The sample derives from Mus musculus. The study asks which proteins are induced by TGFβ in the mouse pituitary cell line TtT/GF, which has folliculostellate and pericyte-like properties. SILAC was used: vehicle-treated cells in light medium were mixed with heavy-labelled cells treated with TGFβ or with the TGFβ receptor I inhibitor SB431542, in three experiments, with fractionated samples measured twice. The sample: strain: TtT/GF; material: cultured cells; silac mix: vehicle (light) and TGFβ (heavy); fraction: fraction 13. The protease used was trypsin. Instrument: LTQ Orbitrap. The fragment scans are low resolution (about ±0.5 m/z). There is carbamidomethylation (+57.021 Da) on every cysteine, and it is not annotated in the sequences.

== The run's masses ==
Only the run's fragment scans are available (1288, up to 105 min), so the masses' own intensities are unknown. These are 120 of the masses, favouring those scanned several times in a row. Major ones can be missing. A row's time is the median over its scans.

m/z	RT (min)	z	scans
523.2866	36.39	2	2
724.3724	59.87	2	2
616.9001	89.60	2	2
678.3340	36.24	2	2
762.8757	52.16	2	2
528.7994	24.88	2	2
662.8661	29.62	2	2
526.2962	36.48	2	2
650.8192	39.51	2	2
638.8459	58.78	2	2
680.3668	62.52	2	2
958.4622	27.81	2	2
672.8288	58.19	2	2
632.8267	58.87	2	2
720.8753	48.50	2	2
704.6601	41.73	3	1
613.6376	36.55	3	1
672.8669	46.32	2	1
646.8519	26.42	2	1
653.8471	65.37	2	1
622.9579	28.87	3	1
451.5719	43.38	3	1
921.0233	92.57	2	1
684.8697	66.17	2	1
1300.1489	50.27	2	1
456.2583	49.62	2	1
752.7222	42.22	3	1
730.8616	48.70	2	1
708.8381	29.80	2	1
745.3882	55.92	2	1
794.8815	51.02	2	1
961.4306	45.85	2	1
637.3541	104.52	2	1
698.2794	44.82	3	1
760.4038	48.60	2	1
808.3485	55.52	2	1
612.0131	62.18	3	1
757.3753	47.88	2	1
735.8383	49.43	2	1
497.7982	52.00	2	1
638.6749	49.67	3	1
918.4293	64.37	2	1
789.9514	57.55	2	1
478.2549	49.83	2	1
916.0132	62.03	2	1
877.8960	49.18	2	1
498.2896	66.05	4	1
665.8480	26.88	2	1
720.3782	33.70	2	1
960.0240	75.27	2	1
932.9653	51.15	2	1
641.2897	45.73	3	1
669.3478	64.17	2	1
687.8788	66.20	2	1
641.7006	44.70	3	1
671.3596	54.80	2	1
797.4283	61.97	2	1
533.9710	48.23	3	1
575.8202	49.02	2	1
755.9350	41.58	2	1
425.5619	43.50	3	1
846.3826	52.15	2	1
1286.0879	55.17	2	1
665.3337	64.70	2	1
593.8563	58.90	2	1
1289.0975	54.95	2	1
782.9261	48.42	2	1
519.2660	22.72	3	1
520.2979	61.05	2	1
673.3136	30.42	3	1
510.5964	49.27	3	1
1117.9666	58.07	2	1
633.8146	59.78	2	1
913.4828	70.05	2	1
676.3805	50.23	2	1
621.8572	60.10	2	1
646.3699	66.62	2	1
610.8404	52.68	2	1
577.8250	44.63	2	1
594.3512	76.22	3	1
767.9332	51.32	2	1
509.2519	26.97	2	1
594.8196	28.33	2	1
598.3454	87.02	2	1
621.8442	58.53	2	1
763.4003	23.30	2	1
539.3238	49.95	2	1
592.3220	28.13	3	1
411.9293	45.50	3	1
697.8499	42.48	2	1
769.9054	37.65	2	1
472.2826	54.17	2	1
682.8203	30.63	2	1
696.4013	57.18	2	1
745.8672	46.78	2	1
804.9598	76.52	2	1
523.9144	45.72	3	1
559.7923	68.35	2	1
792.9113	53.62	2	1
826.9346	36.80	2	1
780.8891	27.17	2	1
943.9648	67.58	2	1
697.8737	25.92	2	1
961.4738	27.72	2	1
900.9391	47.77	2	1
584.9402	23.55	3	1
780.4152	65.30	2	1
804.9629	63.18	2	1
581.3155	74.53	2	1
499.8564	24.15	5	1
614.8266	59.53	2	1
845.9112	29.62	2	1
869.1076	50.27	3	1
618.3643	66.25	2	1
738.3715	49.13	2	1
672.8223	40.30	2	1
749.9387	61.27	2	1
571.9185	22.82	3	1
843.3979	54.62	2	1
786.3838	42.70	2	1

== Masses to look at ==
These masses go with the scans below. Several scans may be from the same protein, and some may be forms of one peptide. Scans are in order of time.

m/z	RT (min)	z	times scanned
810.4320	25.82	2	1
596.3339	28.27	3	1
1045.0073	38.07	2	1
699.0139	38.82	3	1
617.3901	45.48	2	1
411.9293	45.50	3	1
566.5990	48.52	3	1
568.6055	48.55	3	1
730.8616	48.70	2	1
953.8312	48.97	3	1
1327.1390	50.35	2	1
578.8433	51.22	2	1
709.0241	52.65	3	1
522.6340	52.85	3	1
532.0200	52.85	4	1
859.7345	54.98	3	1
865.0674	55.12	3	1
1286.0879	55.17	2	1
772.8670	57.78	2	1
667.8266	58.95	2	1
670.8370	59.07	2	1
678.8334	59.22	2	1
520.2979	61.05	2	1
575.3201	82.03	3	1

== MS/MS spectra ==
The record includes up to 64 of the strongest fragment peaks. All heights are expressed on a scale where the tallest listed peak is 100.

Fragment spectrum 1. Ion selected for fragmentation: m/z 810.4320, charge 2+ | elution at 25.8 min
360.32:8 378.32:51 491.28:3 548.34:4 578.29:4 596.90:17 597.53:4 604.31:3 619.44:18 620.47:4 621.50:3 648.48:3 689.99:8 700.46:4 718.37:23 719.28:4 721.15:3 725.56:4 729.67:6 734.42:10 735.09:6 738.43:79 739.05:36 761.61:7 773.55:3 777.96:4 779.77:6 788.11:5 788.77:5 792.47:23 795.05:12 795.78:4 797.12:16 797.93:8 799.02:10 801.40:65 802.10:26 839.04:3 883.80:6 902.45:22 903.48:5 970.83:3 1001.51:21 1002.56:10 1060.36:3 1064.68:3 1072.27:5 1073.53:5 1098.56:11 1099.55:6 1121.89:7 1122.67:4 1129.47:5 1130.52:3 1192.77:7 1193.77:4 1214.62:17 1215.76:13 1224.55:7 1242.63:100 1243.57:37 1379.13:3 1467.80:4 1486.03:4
Putative peptide: GSPGEAGR(+6.02)PGEAGLPGAK(+6.02)
P(correct): 99%
Could also be: nothing close
Interpreted peaks: 378.32 = y(4), 491.28 = y(5), 548.34 = y(6), 619.44 = y(7), 902.45 = y(10), 1064.68 = y(11), 1192.77 = y(13), 596.90 = y(13)^2, 738.43 = y(16)^2, 718.37 = b(8), 1001.51 = b(11), 1129.47 = b(13), 1242.63 = b(14), 1467.80 = b(17), 734.42 = b(17)^2, 360.32 = y(4)-18, 700.46 = b(8)-18, 1224.55 = b(14)-18, 1214.62 = a(14), 689.99 = y(15)^2 or b(16)-18^2, 801.40 = p-18^2, 620.47 = y(7) M+1, 719.28 = b(8) M+1, 903.48 = y(10) M+1, 1002.56 = b(11) M+1, 1130.52 = b(13) M+1, 1193.77 = y(13) M+1, 1243.57 = b(14) M+1

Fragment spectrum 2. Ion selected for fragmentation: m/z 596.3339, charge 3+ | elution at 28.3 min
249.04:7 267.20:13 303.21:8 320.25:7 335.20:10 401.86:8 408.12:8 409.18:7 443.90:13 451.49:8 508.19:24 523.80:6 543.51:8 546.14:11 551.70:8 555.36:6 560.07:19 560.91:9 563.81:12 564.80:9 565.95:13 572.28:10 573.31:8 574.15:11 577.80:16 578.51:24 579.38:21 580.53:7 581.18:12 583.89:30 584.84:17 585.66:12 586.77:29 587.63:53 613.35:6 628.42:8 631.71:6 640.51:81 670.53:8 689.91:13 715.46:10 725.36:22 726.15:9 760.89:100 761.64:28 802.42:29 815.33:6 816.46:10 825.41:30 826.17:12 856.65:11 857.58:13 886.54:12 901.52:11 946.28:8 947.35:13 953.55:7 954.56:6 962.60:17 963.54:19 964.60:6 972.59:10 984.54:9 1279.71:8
Putative peptide: HEAAVPPLAVSSSR(+6.02)PEK(+6.02)
P(correct): 99%
Could also be: nothing close
Interpreted peaks: 628.42 = y(5), 715.46 = y(6), 802.42 = y(7), 401.86 = y(7)^2, 901.52 = y(8), 451.49 = y(8)^2, 972.59 = y(9), 543.51 = y(10)^2, 1279.71 = y(12), 640.51 = y(12)^2, 689.91 = y(13)^2, 725.36 = y(14)^2, 760.89 = y(15)^2, 825.41 = y(16)^2, 267.20 = b(2), 508.19 = b(5), 303.21 = b(6)^2, 815.33 = b(8), 408.12 = b(8)^2, 886.54 = b(9), 443.90 = b(9)^2, 249.04 = b(2)-18, 320.25 = b(3)-18

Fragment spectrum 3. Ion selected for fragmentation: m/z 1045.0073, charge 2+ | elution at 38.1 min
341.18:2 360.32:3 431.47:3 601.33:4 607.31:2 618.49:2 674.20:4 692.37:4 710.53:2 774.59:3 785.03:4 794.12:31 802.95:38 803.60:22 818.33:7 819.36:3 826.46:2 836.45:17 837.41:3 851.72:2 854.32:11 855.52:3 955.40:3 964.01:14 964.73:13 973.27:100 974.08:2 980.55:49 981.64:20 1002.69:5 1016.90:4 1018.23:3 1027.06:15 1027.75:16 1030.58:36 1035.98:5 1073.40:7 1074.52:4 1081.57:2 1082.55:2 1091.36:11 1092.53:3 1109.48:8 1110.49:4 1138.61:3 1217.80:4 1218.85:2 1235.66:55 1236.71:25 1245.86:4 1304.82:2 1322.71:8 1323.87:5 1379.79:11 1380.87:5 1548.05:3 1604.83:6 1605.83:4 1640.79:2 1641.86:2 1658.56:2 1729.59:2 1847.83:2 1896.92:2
Putative peptide: GSPGADGPAGSPGTPGPQGIAGQR
P(correct): 99%
Could also be: nothing close
Interpreted peaks: 360.32 = y(3), 601.33 = y(6), 980.55 = y(10), 1081.57 = y(11), 1138.61 = y(12), 1235.66 = y(13), 618.49 = y(13)^2, 1322.71 = y(14), 1379.79 = y(15), 774.59 = y(17)^2, 1604.83 = y(18), 802.95 = y(18)^2, 1847.83 = y(21), 973.27 = y(22)^2, 854.32 = b(11), 1109.48 = b(14), 1217.80 = y(13)-18, 794.12 = y(18)-18^2, 964.01 = y(22)-18^2, 692.37 = b(9)-18, 836.45 = b(11)-18, 1091.36 = b(14)-18, 1640.79 = b(20)-18, 1896.92 = b(23)-18, 1035.98 = p-18^2, 837.41 = b(11)-18 M+1, 855.52 = b(11) M+1, 981.64 = y(10) M+1, 1082.55 = y(11) M+1, 1092.53 = b(14)-18 M+1, 1110.49 = b(14) M+1, 1218.85 = y(13)-18 M+1, 1236.71 = y(13) M+1, 1323.87 = y(14) M+1, 1380.87 = y(15) M+1, 1605.83 = y(18) M+1

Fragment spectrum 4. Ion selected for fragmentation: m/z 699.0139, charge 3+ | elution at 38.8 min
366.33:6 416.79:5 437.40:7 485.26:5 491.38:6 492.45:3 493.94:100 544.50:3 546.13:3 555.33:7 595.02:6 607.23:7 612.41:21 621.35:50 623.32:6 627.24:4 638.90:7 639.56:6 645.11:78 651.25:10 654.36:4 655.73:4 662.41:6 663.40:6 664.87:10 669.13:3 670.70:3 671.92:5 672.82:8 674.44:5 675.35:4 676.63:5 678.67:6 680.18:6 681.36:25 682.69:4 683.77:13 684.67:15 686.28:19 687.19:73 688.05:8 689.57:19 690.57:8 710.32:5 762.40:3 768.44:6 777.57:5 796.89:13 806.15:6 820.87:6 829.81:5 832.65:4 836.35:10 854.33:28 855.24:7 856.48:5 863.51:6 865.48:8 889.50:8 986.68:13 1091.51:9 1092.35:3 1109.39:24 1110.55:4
Compared with scan 3, the neutral mass is about 6.02 Da heavier. The peaks in common include scan 3's b(11) and b(14). Moved by the same mass, divided by the ion's charge: that scan's y(3) to 366.33, y(6) to 607.23, y(10) to 986.68, y(13)^2 to 621.35, y(17)^2 to 777.57.
Putative peptide: GSPGADGPAGSPGTPGPQGIAGQR(+6.02)
P(correct): 99%
Could also be: nothing close
Interpreted peaks: 366.33 = y(3), 437.40 = y(4), 607.23 = y(6), 889.50 = y(9), 986.68 = y(10), 493.94 = y(10)^2, 621.35 = y(13)^2, 664.87 = y(14)^2, 777.57 = y(17)^2, 806.15 = y(18)^2, 863.51 = y(19)^2, 485.26 = b(6), 710.32 = b(9), 854.33 = b(11), 1109.39 = b(14), 865.48 = b(21)^2, 612.41 = y(13)-18^2, 796.89 = y(18)-18^2, 836.35 = b(11)-18, 1091.51 = b(14)-18, 855.24 = b(11) M+1, 1092.35 = b(14)-18 M+1, 1110.55 = b(14) M+1

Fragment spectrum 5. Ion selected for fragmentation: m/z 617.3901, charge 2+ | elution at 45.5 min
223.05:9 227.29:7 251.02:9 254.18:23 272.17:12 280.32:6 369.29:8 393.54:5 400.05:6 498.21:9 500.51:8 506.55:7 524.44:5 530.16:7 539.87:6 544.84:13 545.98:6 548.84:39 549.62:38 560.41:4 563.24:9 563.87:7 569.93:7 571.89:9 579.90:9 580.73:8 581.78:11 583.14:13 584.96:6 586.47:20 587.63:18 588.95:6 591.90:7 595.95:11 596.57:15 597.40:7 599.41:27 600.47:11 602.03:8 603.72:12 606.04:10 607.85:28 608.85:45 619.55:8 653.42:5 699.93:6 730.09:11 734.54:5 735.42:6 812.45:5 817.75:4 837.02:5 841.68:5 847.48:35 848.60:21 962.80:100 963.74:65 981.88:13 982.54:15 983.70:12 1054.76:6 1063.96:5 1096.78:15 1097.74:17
Putative peptide: HK(+6.02)DIDILIVR(+6.02)
P(correct): 99%
Could also be: nothing close
Interpreted peaks: 280.32 = y(2), 393.54 = y(3), 506.55 = y(4), 619.55 = y(5), 734.54 = y(6), 847.48 = y(7), 962.80 = y(8), 1096.78 = y(9), 548.84 = y(9)^2, 272.17 = b(2), 500.51 = b(4), 841.68 = b(7), 254.18 = b(2)-18, 369.29 = b(3)-18, 848.60 = y(7) M+1, 963.74 = y(8) M+1

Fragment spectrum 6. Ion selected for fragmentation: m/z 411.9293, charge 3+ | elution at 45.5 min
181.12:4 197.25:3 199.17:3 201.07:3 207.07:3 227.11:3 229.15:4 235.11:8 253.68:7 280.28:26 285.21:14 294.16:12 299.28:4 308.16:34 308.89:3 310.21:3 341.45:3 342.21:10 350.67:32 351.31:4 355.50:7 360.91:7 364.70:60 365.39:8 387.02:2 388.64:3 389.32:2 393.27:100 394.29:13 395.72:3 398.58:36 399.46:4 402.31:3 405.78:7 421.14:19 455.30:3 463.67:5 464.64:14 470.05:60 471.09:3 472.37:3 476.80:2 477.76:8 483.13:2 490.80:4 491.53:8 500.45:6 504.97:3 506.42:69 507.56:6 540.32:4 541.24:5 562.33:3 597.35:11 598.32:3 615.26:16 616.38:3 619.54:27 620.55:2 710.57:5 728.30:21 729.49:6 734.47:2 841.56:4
The same neutral mass as scan 5, in a different charge state and at about the same time. Shared peaks include scan 5's b(7), y(2), y(3), y(4), y(5) and y(6).
Putative peptide: HK(+6.02)DIDILIVR(+6.02)
P(correct): 99%
Could also be: nothing close
Interpreted peaks: 181.12 = y(1), 280.28 = y(2), 393.27 = y(3), 506.42 = y(4), 619.54 = y(5), 734.47 = y(6), 615.26 = b(5), 308.16 = b(5)^2, 728.30 = b(6), 364.70 = b(6)^2, 841.56 = b(7), 421.14 = b(7)^2, 597.35 = b(5)-18, 394.29 = y(3) M+1, 507.56 = y(4) M+1, 598.32 = b(5)-18 M+1, 616.38 = b(5) M+1, 620.55 = y(5) M+1, 729.49 = b(6) M+1

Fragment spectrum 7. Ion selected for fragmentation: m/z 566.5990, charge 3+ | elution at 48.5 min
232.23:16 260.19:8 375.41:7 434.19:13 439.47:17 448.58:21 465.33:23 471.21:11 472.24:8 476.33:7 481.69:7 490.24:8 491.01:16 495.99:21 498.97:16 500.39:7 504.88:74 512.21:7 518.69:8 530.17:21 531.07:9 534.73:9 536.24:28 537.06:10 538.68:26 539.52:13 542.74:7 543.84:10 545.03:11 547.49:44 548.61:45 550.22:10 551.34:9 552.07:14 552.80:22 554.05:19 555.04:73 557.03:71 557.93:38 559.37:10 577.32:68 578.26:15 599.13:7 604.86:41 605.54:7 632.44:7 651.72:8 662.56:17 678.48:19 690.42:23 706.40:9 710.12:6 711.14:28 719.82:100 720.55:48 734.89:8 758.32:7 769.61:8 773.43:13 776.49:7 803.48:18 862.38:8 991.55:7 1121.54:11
Putative peptide: CVDDHMHLIPTMTK
P(correct): 99%
Could also be: nothing close
Interpreted peaks: 577.32 = y(5), 690.42 = y(6), 803.48 = y(7), 471.21 = y(8)^2, 536.24 = y(9)^2, 604.86 = y(10)^2, 662.56 = y(11)^2, 719.82 = y(12)^2, 769.61 = y(13)^2, 260.19 = b(2), 490.24 = b(4), 758.32 = b(6), 448.58 = b(7)^2, 504.88 = b(8)^2, 1121.54 = b(9), 776.49 = b(13)^2, 559.37 = y(5)-18, 495.99 = b(8)-18^2, 578.26 = y(5) M+1

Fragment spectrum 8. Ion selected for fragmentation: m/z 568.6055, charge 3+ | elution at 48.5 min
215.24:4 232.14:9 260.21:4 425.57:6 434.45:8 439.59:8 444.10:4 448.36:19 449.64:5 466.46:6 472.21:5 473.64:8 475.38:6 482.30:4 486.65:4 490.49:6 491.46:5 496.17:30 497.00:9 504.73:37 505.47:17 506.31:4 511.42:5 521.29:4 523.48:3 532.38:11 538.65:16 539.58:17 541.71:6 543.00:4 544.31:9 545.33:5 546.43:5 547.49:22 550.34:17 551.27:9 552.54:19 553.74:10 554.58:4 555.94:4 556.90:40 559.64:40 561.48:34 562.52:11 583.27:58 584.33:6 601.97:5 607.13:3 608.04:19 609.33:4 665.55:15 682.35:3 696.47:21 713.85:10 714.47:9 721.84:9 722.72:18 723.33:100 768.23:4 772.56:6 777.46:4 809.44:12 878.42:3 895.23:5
Relative to scan 7, the neutral mass is about 6.02 Da heavier. Shared peaks include that scan's b(2), b(7)^2 and b(8)^2. Moved by the same mass, divided by the ion's charge: scan 7's y(5) to 583.27, y(6) to 696.47, y(7) to 809.44, y(9)^2 to 539.58, y(10)^2 to 608.04.
Putative peptide: CVDDHMHLIPTMTK(+6.02)
P(correct): 99%
Could also be: nothing close
Interpreted peaks: 583.27 = y(5), 696.47 = y(6), 809.44 = y(7), 539.58 = y(9)^2, 608.04 = y(10)^2, 665.55 = y(11)^2, 723.33 = y(12)^2, 772.56 = y(13)^2, 260.21 = b(2), 895.23 = b(7), 448.36 = b(7)^2, 504.73 = b(8)^2, 561.48 = b(9)^2, 713.85 = y(12)-18^2, 472.21 = b(4)-18, 232.14 = a(2), 584.33 = y(5) M+1

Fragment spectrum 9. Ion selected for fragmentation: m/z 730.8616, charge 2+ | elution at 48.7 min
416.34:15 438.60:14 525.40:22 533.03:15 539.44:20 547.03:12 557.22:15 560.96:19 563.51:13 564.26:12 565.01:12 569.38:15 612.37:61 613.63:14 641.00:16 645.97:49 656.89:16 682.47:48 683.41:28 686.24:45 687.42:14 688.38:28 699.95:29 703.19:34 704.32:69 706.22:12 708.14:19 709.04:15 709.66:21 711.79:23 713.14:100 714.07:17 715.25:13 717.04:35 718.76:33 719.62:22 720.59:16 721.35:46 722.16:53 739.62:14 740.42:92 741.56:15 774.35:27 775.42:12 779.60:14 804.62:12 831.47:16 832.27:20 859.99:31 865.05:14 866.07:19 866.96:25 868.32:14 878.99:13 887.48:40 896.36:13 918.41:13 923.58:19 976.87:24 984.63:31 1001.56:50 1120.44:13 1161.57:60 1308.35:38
Putative peptide: GLECNFGASSTALK(+6.02)
P(correct): 99%
Could also be: nothing close
Interpreted peaks: 525.40 = y(5), 612.37 = y(6), 683.41 = y(7), 740.42 = y(8), 887.48 = y(9), 1001.56 = y(10), 1161.57 = y(11), 645.97 = y(12)^2, 721.35 = b(6), 557.22 = b(5)-17, 704.32 = b(6)-17, 832.27 = b(8)-17, 918.41 = b(9)-18, 722.16 = p-18^2, 741.56 = y(8) M+1

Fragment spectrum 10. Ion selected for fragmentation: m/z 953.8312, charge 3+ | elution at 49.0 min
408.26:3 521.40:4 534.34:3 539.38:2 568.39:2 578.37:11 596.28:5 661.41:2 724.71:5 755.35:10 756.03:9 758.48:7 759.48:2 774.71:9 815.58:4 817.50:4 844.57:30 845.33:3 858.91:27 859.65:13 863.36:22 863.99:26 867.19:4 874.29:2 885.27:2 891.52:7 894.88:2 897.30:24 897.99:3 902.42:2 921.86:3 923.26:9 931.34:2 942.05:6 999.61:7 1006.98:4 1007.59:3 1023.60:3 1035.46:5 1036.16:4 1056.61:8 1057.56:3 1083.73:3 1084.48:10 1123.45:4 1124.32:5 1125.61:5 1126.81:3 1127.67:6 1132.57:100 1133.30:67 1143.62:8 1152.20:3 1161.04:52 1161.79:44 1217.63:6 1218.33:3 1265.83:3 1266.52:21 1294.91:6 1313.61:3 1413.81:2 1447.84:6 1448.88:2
Putative peptide: GLTGPIGPPGPAGAPGDK(+6.02)GEAGPSGPPGPTGAR(+6.02)
P(correct): 99%
Could also be: nothing close
Interpreted peaks: 661.41 = y(7), 758.48 = y(8), 815.58 = y(9), 999.61 = y(11), 1056.61 = y(12), 1127.67 = y(13), 1313.61 = y(15), 1447.84 = y(16), 858.91 = y(19)^2, 923.26 = y(21)^2, 1006.98 = y(23)^2, 1084.48 = y(25)^2, 1132.57 = y(26)^2, 755.35 = y(26)^3, 1161.04 = y(27)^2, 774.71 = y(27)^3, 1266.52 = y(29)^2, 844.57 = y(29)^3, 1294.91 = y(30)^2, 897.30 = y(31)^3, 539.38 = b(6), 1143.62 = b(14), 867.19 = b(20)^2, 521.40 = b(6)-18, 578.37 = b(7)-18, 568.39 = a(7), 759.48 = y(8) M+1, 1057.56 = y(12) M+1, 1448.88 = y(16) M+1

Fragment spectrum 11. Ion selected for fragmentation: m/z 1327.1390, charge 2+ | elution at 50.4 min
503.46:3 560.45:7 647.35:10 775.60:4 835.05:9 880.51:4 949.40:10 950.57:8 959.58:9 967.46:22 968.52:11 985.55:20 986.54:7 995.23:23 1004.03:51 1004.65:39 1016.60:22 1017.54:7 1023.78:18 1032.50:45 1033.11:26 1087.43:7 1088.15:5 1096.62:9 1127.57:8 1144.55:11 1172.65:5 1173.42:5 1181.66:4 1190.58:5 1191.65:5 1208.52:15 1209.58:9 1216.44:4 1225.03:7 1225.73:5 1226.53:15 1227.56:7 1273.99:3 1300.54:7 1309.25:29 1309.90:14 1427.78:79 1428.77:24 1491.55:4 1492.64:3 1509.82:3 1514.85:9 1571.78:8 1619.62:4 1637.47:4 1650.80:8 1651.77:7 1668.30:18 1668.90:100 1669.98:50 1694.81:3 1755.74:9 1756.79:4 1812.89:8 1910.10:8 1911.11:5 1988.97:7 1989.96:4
Putative peptide: GFSGLQGPPGSPGSPGEQGPSGASGPAGPR(+6.02)
P(correct): 99%
Could also be: nothing close
Interpreted peaks: 503.46 = y(5), 560.45 = y(6), 775.60 = y(9), 959.58 = y(11), 1016.60 = y(12), 1144.55 = y(13), 1427.78 = y(16), 1514.85 = y(17), 1571.78 = y(18), 1668.90 = y(19), 835.05 = y(19)^2, 1755.74 = y(20), 1812.89 = y(21), 1910.10 = y(22), 1004.03 = y(23)^2, 1032.50 = y(24)^2, 1096.62 = y(25)^2, 1181.66 = y(27)^2, 985.55 = b(11), 1226.53 = b(14), 1509.82 = b(17), 1694.81 = b(19), 1127.57 = y(13)-17, 1650.80 = y(19)-18, 995.23 = y(23)-18^2, 1023.78 = y(24)-18^2, 1172.65 = y(27)-18^2, 880.51 = b(10)-18, 967.46 = b(11)-18, 1208.52 = b(14)-18, 647.35 = b(7) or y(7), 986.54 = b(11) M+1, 1017.54 = y(12) M+1, 1227.56 = b(14) M+1, 1428.77 = y(16) M+1, 1669.98 = y(19) M+1, 1756.79 = y(20) M+1, 1911.11 = y(22) M+1

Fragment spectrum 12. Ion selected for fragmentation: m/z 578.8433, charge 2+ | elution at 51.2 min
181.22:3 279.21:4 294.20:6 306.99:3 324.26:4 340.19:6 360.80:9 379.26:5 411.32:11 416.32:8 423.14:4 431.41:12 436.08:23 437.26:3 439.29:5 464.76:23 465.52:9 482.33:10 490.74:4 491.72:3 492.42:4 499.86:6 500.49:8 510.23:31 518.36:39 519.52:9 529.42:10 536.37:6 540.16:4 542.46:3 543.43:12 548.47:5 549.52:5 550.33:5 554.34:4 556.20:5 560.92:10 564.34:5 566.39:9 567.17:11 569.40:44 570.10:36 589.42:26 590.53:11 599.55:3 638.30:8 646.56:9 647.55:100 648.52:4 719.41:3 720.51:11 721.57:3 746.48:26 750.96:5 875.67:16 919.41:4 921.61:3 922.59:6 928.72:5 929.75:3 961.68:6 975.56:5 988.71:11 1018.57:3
Putative peptide: APLEVPQALGR(+6.02)
P(correct): 99%
Could also be: nothing close
Interpreted peaks: 181.22 = y(1), 550.33 = y(5), 647.55 = y(6), 324.26 = y(6)^2, 746.48 = y(7), 875.67 = y(8), 988.71 = y(9), 543.43 = y(10)^2, 411.32 = b(4), 510.23 = b(5), 492.42 = b(5)-18, 589.42 = b(6)-18, 482.33 = a(5), 569.40 = p-18^2, 590.53 = b(6)-18 M+1, 648.52 = y(6) M+1

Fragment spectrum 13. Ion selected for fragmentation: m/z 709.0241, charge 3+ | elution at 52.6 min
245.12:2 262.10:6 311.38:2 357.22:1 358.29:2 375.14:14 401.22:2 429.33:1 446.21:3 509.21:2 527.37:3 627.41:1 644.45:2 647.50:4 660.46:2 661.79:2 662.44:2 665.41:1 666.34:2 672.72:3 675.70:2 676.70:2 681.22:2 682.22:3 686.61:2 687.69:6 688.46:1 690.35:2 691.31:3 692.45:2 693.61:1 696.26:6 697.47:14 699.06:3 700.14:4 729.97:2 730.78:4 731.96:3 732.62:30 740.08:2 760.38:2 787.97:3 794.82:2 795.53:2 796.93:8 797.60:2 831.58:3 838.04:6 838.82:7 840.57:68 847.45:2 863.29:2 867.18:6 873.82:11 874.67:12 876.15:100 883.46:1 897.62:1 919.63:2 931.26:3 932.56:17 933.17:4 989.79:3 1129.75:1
Putative peptide: M(+15.99)NLASEPQEVLHIGSAHNR(+6.02)
P(correct): 99%
Could also be: nothing close
Interpreted peaks: 647.50 = y(6), 760.38 = y(7), 732.62 = y(13)^2, 796.93 = y(14)^2, 840.57 = y(15)^2, 876.15 = y(16)^2, 932.56 = y(17)^2, 989.79 = y(18)^2, 262.10 = b(2), 375.14 = b(3), 446.21 = b(4), 740.08 = b(13)^2

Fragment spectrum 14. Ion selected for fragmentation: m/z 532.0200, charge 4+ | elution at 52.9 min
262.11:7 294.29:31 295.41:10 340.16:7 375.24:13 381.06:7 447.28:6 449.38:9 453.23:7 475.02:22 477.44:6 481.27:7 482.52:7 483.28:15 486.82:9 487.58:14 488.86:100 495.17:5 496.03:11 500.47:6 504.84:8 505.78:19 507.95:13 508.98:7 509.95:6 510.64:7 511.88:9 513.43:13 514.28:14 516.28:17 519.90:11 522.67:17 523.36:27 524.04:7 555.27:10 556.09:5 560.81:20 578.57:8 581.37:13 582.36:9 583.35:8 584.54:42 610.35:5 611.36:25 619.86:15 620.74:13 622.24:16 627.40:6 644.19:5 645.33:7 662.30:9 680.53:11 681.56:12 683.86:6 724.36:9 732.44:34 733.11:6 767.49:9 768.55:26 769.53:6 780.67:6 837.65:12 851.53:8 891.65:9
Same neutral mass as scan 13, at another charge and at about the same time. The peaks in common include scan 13's b(2), b(3) and y(13)^2.
Putative peptide: M(+15.99)NLASEPQEVLHIGSAHNR(+6.02)
P(correct): 99%
Could also be: nothing close
Interpreted peaks: 449.38 = y(8)^2, 505.78 = y(9)^2, 619.86 = y(11)^2, 732.44 = y(13)^2, 488.86 = y(13)^3, 560.81 = y(15)^3, 584.54 = y(16)^3, 622.24 = y(17)^3, 262.11 = b(2), 375.24 = b(3), 662.30 = b(6), 768.55 = b(14)^2, 516.28 = b(5)-17, 644.19 = b(6)-18, 645.33 = b(6)-17

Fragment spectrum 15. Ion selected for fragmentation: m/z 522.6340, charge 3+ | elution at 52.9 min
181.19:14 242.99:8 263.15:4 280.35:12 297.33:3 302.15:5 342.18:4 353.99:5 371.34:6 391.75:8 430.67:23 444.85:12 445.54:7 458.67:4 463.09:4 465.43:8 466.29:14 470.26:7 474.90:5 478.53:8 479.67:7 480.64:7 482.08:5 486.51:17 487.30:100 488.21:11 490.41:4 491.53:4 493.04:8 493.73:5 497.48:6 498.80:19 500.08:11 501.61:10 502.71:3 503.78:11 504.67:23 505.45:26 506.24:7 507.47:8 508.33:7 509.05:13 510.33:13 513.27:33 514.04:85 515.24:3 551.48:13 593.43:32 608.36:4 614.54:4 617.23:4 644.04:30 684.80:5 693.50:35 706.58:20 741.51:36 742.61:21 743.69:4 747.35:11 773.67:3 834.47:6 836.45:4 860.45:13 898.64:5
Putative peptide: HAPLAEQILAGNAVR(+6.02)
P(correct): 99%
Could also be: nothing close
Interpreted peaks: 181.19 = y(1), 280.35 = y(2), 465.43 = y(4), 593.43 = y(6), 706.58 = y(7), 353.99 = y(7)^2, 490.41 = b(5), 747.35 = b(7), 860.45 = b(8), 430.67 = b(8)^2, 487.30 = b(9)^2, 551.48 = b(11)^2, 608.36 = b(12)^2, 644.04 = b(13)^2, 693.50 = b(14)^2, 514.04 = b(10)-18^2

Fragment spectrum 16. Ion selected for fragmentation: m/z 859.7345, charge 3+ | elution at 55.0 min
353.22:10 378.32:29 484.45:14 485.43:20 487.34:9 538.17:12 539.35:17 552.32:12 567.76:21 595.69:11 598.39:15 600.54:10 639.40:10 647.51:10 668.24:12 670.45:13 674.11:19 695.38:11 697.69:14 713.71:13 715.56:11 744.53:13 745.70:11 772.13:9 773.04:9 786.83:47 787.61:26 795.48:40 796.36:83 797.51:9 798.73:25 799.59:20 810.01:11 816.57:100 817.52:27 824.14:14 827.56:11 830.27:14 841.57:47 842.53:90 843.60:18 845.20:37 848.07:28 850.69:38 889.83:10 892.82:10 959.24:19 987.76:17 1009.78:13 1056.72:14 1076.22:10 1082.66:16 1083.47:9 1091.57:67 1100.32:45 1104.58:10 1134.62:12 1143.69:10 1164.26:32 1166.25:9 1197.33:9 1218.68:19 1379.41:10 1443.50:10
Putative peptide: VYCNMETGQTCVFPTQPSVPQK(+6.02)
P(correct): 80%
Could also be: nothing close
Interpreted peaks: 378.32 = y(3), 987.76 = y(9), 1134.62 = y(10), 697.69 = y(12)^2, 668.24 = b(5), 1443.50 = b(12), 795.48 = b(13)^2, 959.24 = b(16)^2, 1100.32 = b(19)^2, 786.83 = b(13)-18^2, 1091.57 = b(19)-18^2

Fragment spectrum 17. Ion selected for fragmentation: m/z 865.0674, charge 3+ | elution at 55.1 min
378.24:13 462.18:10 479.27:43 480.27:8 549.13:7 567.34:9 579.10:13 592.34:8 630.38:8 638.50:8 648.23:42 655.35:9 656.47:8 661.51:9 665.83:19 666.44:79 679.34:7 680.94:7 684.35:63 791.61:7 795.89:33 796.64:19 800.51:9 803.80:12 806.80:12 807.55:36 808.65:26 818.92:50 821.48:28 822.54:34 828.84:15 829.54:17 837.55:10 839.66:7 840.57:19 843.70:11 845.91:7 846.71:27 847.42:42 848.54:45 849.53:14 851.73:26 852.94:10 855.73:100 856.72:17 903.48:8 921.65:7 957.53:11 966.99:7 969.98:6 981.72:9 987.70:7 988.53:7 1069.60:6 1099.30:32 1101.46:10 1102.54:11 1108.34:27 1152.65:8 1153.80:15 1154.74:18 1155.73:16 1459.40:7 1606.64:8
Putative peptide: VYCNM(+15.99)ETGQTCVFPTQPSVPQK(+6.02)
P(correct): 70%
Could also be: nothing close
Interpreted peaks: 378.24 = y(3), 661.51 = y(6), 987.70 = y(9), 840.57 = y(15)^2, 684.35 = b(5), 1099.30 = b(9), 680.94 = b(11)^2, 1459.40 = b(12), 1606.64 = b(13), 803.80 = b(13)^2, 966.99 = b(16)^2, 1108.34 = b(19)^2

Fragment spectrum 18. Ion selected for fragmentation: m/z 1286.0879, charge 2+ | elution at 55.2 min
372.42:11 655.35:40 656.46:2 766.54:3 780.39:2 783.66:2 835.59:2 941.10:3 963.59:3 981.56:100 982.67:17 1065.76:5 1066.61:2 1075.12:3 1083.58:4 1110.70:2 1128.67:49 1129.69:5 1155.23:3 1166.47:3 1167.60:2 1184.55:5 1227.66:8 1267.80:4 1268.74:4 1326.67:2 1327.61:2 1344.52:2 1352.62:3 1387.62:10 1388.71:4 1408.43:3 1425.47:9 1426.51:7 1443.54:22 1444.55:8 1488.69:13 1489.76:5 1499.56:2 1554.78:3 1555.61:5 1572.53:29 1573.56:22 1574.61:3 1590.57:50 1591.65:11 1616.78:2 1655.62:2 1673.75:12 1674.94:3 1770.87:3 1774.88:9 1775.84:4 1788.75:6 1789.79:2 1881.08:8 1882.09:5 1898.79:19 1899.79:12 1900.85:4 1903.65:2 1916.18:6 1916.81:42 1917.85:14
Putative peptide: VYCNMETGQTCVFPTQPSVPQK
P(correct): 99%
Could also be: nothing close
Interpreted peaks: 655.35 = y(6), 981.56 = y(9), 1128.67 = y(10), 1227.66 = y(11), 1387.62 = y(12), 1488.69 = y(13), 1616.78 = y(14), 1673.75 = y(15), 1774.88 = y(16), 1075.12 = y(19)^2, 1155.23 = y(20)^2, 1083.58 = b(9), 1184.55 = b(10), 1344.52 = b(11), 1443.54 = b(12), 1590.57 = b(13), 1788.75 = b(15), 1916.81 = b(16), 766.54 = y(7)-17, 963.59 = y(9)-18, 1110.70 = y(10)-18, 780.39 = b(6)-17, 1166.47 = b(10)-18, 1425.47 = b(12)-18, 1572.53 = b(13)-18, 1770.87 = b(15)-18, 1898.79 = b(16)-18, 656.46 = y(6) M+1, 982.67 = y(9) M+1, 1129.69 = y(10) M+1, 1167.60 = b(10)-18 M+1, 1388.71 = y(12) M+1, 1444.55 = b(12) M+1, 1489.76 = y(13) M+1, 1591.65 = b(13) M+1, 1674.94 = y(15) M+1, 1775.84 = y(16) M+1, 1789.79 = b(15) M+1, 1917.85 = b(16) M+1

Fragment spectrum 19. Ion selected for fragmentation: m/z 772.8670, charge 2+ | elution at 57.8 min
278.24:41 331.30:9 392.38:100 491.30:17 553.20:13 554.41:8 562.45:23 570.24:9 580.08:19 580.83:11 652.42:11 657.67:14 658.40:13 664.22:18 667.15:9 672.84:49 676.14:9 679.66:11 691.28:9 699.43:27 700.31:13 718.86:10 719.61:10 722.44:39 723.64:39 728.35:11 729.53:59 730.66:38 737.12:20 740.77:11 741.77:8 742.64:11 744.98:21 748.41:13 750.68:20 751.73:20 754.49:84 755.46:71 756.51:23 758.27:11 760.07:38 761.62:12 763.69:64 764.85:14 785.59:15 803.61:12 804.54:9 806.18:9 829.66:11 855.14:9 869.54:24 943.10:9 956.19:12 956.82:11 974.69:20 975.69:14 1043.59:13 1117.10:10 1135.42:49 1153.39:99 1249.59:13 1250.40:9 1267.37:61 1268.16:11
Putative peptide: VTWDSSFCAVNPR(+6.02)
P(correct): 99%
Could also be: nothing close
Interpreted peaks: 278.24 = y(2), 392.38 = y(3), 491.30 = y(4), 562.45 = y(5), 722.44 = y(6), 869.54 = y(7), 1043.59 = y(9), 580.08 = y(10)^2, 672.84 = y(11)^2, 723.64 = y(12)^2, 1153.39 = b(10), 1267.37 = b(11), 658.40 = b(6)-18, 1249.59 = b(11)-18, 763.69 = p-18^2, 1250.40 = b(11)-18 M+1

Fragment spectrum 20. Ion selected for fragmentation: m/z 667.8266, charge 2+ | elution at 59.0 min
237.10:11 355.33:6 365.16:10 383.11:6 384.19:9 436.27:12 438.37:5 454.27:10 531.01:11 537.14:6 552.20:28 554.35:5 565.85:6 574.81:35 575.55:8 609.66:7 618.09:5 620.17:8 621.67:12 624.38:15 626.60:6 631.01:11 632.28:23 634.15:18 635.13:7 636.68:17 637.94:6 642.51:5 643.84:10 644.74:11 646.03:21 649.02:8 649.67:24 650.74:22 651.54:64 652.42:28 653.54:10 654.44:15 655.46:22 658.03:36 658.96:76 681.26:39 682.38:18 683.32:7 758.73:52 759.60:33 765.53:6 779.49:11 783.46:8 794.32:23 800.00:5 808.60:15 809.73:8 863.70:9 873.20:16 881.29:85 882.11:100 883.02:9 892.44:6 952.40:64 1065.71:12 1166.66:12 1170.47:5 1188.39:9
Putative peptide: APTLASLENCMK
P(correct): 99%
Could also be: nothing close
Interpreted peaks: 552.20 = y(4), 681.26 = y(5), 794.32 = y(6), 881.29 = y(7), 952.40 = y(8), 1166.66 = y(10), 632.28 = y(11)^2, 383.11 = b(4), 454.27 = b(5), 654.44 = b(7), 783.46 = b(8), 1188.39 = b(11), 574.81 = y(10)-18^2, 365.16 = b(4)-18, 436.27 = b(5)-18, 765.53 = b(8)-18, 1170.47 = b(11)-18, 355.33 = a(4), 658.96 = p-18^2, 682.38 = y(5) M+1

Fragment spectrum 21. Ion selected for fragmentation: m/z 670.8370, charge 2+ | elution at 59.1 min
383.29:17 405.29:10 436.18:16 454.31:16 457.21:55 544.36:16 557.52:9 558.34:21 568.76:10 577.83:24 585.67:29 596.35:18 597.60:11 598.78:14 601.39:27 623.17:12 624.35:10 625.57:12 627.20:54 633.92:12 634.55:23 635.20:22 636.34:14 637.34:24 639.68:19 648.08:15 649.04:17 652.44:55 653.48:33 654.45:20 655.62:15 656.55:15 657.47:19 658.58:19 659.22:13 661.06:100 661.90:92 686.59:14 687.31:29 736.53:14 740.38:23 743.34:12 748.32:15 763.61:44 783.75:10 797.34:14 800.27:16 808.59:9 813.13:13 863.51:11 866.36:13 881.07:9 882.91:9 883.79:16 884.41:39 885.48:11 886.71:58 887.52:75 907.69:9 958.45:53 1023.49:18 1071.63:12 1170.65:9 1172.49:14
Relative to scan 20, this peptide measures about 6.02 Da heavier. Recurring here: scan 20's b(4) and b(5). Moved by the same mass: scan 20's y(4) to 558.34, y(5) to 687.31, y(7) to 887.52, y(8) to 958.45, y(10) to 1172.49.
Putative peptide: APTLASLENCMK(+6.02)
P(correct): 99%
Could also be: nothing close
Interpreted peaks: 558.34 = y(4), 687.31 = y(5), 887.52 = y(7), 958.45 = y(8), 1071.63 = y(9), 1172.49 = y(10), 383.29 = b(4), 454.31 = b(5), 1170.65 = b(11)-18

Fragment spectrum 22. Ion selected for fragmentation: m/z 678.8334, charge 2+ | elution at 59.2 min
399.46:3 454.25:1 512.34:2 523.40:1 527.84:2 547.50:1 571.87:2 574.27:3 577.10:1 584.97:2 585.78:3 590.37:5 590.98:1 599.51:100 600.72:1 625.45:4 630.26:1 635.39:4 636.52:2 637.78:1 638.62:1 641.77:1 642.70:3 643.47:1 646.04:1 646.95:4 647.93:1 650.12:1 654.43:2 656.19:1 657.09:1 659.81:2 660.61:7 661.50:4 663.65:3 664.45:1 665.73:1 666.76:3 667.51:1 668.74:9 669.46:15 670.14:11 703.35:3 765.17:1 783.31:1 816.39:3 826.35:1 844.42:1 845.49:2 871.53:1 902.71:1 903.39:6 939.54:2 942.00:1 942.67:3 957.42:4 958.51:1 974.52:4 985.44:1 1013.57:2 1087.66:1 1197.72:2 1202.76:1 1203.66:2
Relative to scan 21, the neutral mass is about 15.99 Da heavier. Moved by the same mass: that scan's y(4) to 574.27, y(5) to 703.35, y(7) to 903.39, y(8) to 974.52.
Putative peptide: APTLASLENCM(+15.99)K(+6.02)
P(correct): 90%
Could also be: nothing close
Interpreted peaks: 574.27 = y(4), 703.35 = y(5), 816.39 = y(6), 903.39 = y(7), 974.52 = y(8), 957.42 = y(8)-17, 585.78 = y(10)-18^2, 669.46 = p-18^2, 958.51 = y(8)-17 M+1

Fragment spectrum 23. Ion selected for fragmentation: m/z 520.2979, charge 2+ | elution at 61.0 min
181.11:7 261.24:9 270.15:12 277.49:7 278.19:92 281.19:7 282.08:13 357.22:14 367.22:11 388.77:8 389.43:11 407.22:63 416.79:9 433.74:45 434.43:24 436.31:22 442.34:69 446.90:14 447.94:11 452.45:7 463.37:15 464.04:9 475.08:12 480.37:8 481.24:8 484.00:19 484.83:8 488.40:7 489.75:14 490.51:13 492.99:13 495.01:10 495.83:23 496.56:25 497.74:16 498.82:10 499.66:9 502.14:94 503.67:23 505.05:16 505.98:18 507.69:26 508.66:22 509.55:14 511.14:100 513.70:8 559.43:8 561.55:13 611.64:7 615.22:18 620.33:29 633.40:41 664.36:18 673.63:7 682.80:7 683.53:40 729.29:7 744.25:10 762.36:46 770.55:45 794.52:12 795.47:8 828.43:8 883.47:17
Putative peptide: GVLSYLEPR(+6.02)
P(correct): 99%
Could also be: nothing close
Interpreted peaks: 181.11 = y(1), 278.19 = y(2), 407.22 = y(3), 683.53 = y(5), 770.55 = y(6), 883.47 = y(7), 442.34 = y(7)^2, 270.15 = b(3), 357.22 = b(4), 633.40 = b(6), 762.36 = b(7), 511.14 = p-18^2

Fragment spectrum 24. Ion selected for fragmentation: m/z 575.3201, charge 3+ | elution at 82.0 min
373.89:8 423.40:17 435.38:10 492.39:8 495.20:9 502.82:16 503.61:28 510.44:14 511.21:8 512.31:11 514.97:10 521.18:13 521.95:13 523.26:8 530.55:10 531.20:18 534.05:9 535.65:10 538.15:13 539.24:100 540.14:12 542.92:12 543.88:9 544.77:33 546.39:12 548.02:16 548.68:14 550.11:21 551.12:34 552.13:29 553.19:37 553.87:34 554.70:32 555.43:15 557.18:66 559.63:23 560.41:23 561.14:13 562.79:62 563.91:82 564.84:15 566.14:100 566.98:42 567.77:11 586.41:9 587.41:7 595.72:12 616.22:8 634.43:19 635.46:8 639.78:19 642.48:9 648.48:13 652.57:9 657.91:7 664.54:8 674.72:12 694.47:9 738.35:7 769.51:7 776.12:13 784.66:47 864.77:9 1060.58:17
Putative peptide: GVTYNIIVEALQNQR(+6.02)
P(correct): 95%
Could also be: nothing close
Interpreted peaks: 423.40 = y(3), 551.12 = y(4), 664.54 = y(5), 539.24 = y(9)^2, 595.72 = y(10)^2, 652.57 = y(11)^2, 784.66 = y(13)^2, 648.48 = b(6), 495.20 = b(9)^2, 1060.58 = b(10), 521.95 = b(10)-18^2

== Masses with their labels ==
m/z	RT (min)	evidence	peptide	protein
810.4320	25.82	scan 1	GSPGEAGR(+6.02)PGEAGLPGAK(+6.02)	Col1a1
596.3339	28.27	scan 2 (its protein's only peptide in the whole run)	HEAAVPPLAVSSSR(+6.02)PEK(+6.02)	Zc3h14 (rests on one peptide)
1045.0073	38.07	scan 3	GSPGADGPAGSPGTPGPQGIAGQR	Col1a1
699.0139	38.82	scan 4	GSPGADGPAGSPGTPGPQGIAGQR(+6.02)	Col1a1
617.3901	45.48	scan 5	HK(+6.02)DIDILIVR(+6.02)	Idh3g
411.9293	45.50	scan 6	HK(+6.02)DIDILIVR(+6.02)	Idh3g
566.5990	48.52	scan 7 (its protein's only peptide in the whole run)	CVDDHMHLIPTMTK	Fam136a (rests on one peptide)
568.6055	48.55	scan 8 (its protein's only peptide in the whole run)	CVDDHMHLIPTMTK(+6.02)	Fam136a (rests on one peptide)
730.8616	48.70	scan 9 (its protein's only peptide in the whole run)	GLECNFGASSTALK(+6.02)	Ccn1 (rests on one peptide)
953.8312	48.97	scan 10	GLTGPIGPPGPAGAPGDK(+6.02)GEAGPSGPPGPTGAR(+6.02)	Col1a1
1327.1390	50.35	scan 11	GFSGLQGPPGSPGSPGEQGPSGASGPAGPR(+6.02)	Col1a1
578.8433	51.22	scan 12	APLEVPQALGR(+6.02)	Cspg4
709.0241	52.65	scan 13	M(+15.99)NLASEPQEVLHIGSAHNR(+6.02)	Pdlim1
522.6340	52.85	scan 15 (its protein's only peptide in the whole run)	HAPLAEQILAGNAVR(+6.02)	Bysl (rests on one peptide)
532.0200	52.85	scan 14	M(+15.99)NLASEPQEVLHIGSAHNR(+6.02)	Pdlim1
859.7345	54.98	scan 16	VYCNMETGQTCVFPTQPSVPQK(+6.02) (uncertain)	Col1a1, if the peptide is right
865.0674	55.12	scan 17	VYCNM(+15.99)ETGQTCVFPTQPSVPQK(+6.02) (uncertain)	Col1a1, if the peptide is right
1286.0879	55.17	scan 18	VYCNMETGQTCVFPTQPSVPQK	Col1a1
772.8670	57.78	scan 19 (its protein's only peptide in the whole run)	VTWDSSFCAVNPR(+6.02)	Coro1c (rests on one peptide)
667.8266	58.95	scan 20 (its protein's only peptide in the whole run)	APTLASLENCMK	Sec63 (rests on one peptide)
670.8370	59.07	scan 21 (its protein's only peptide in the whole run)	APTLASLENCMK(+6.02)	Sec63 (rests on one peptide)
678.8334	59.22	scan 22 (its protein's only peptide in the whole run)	APTLASLENCM(+15.99)K(+6.02)	Sec63 (rests on one peptide)
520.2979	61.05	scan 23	GVLSYLEPR(+6.02)	Cspg4
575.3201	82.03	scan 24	GVTYNIIVEALQNQR(+6.02)	Fn1

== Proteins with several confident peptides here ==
- Scans 1, 3, 4, 10, 11 and 18: 5 peptides of Collagen alpha-1(I) chain (Col1a1, P11087). These scans cover residues 510-527, 753-785, 924-947, 1101-1130 and 1278-1299 of its 1453 residues. Scans 16 and 17 may belong here too.
- Scans 12 and 23: 2 peptides of Chondroitin sulfate proteoglycan 4 (Cspg4, Q8VHY0). These scans cover residues 312-320 and 1953-1963 of its 2327 residues.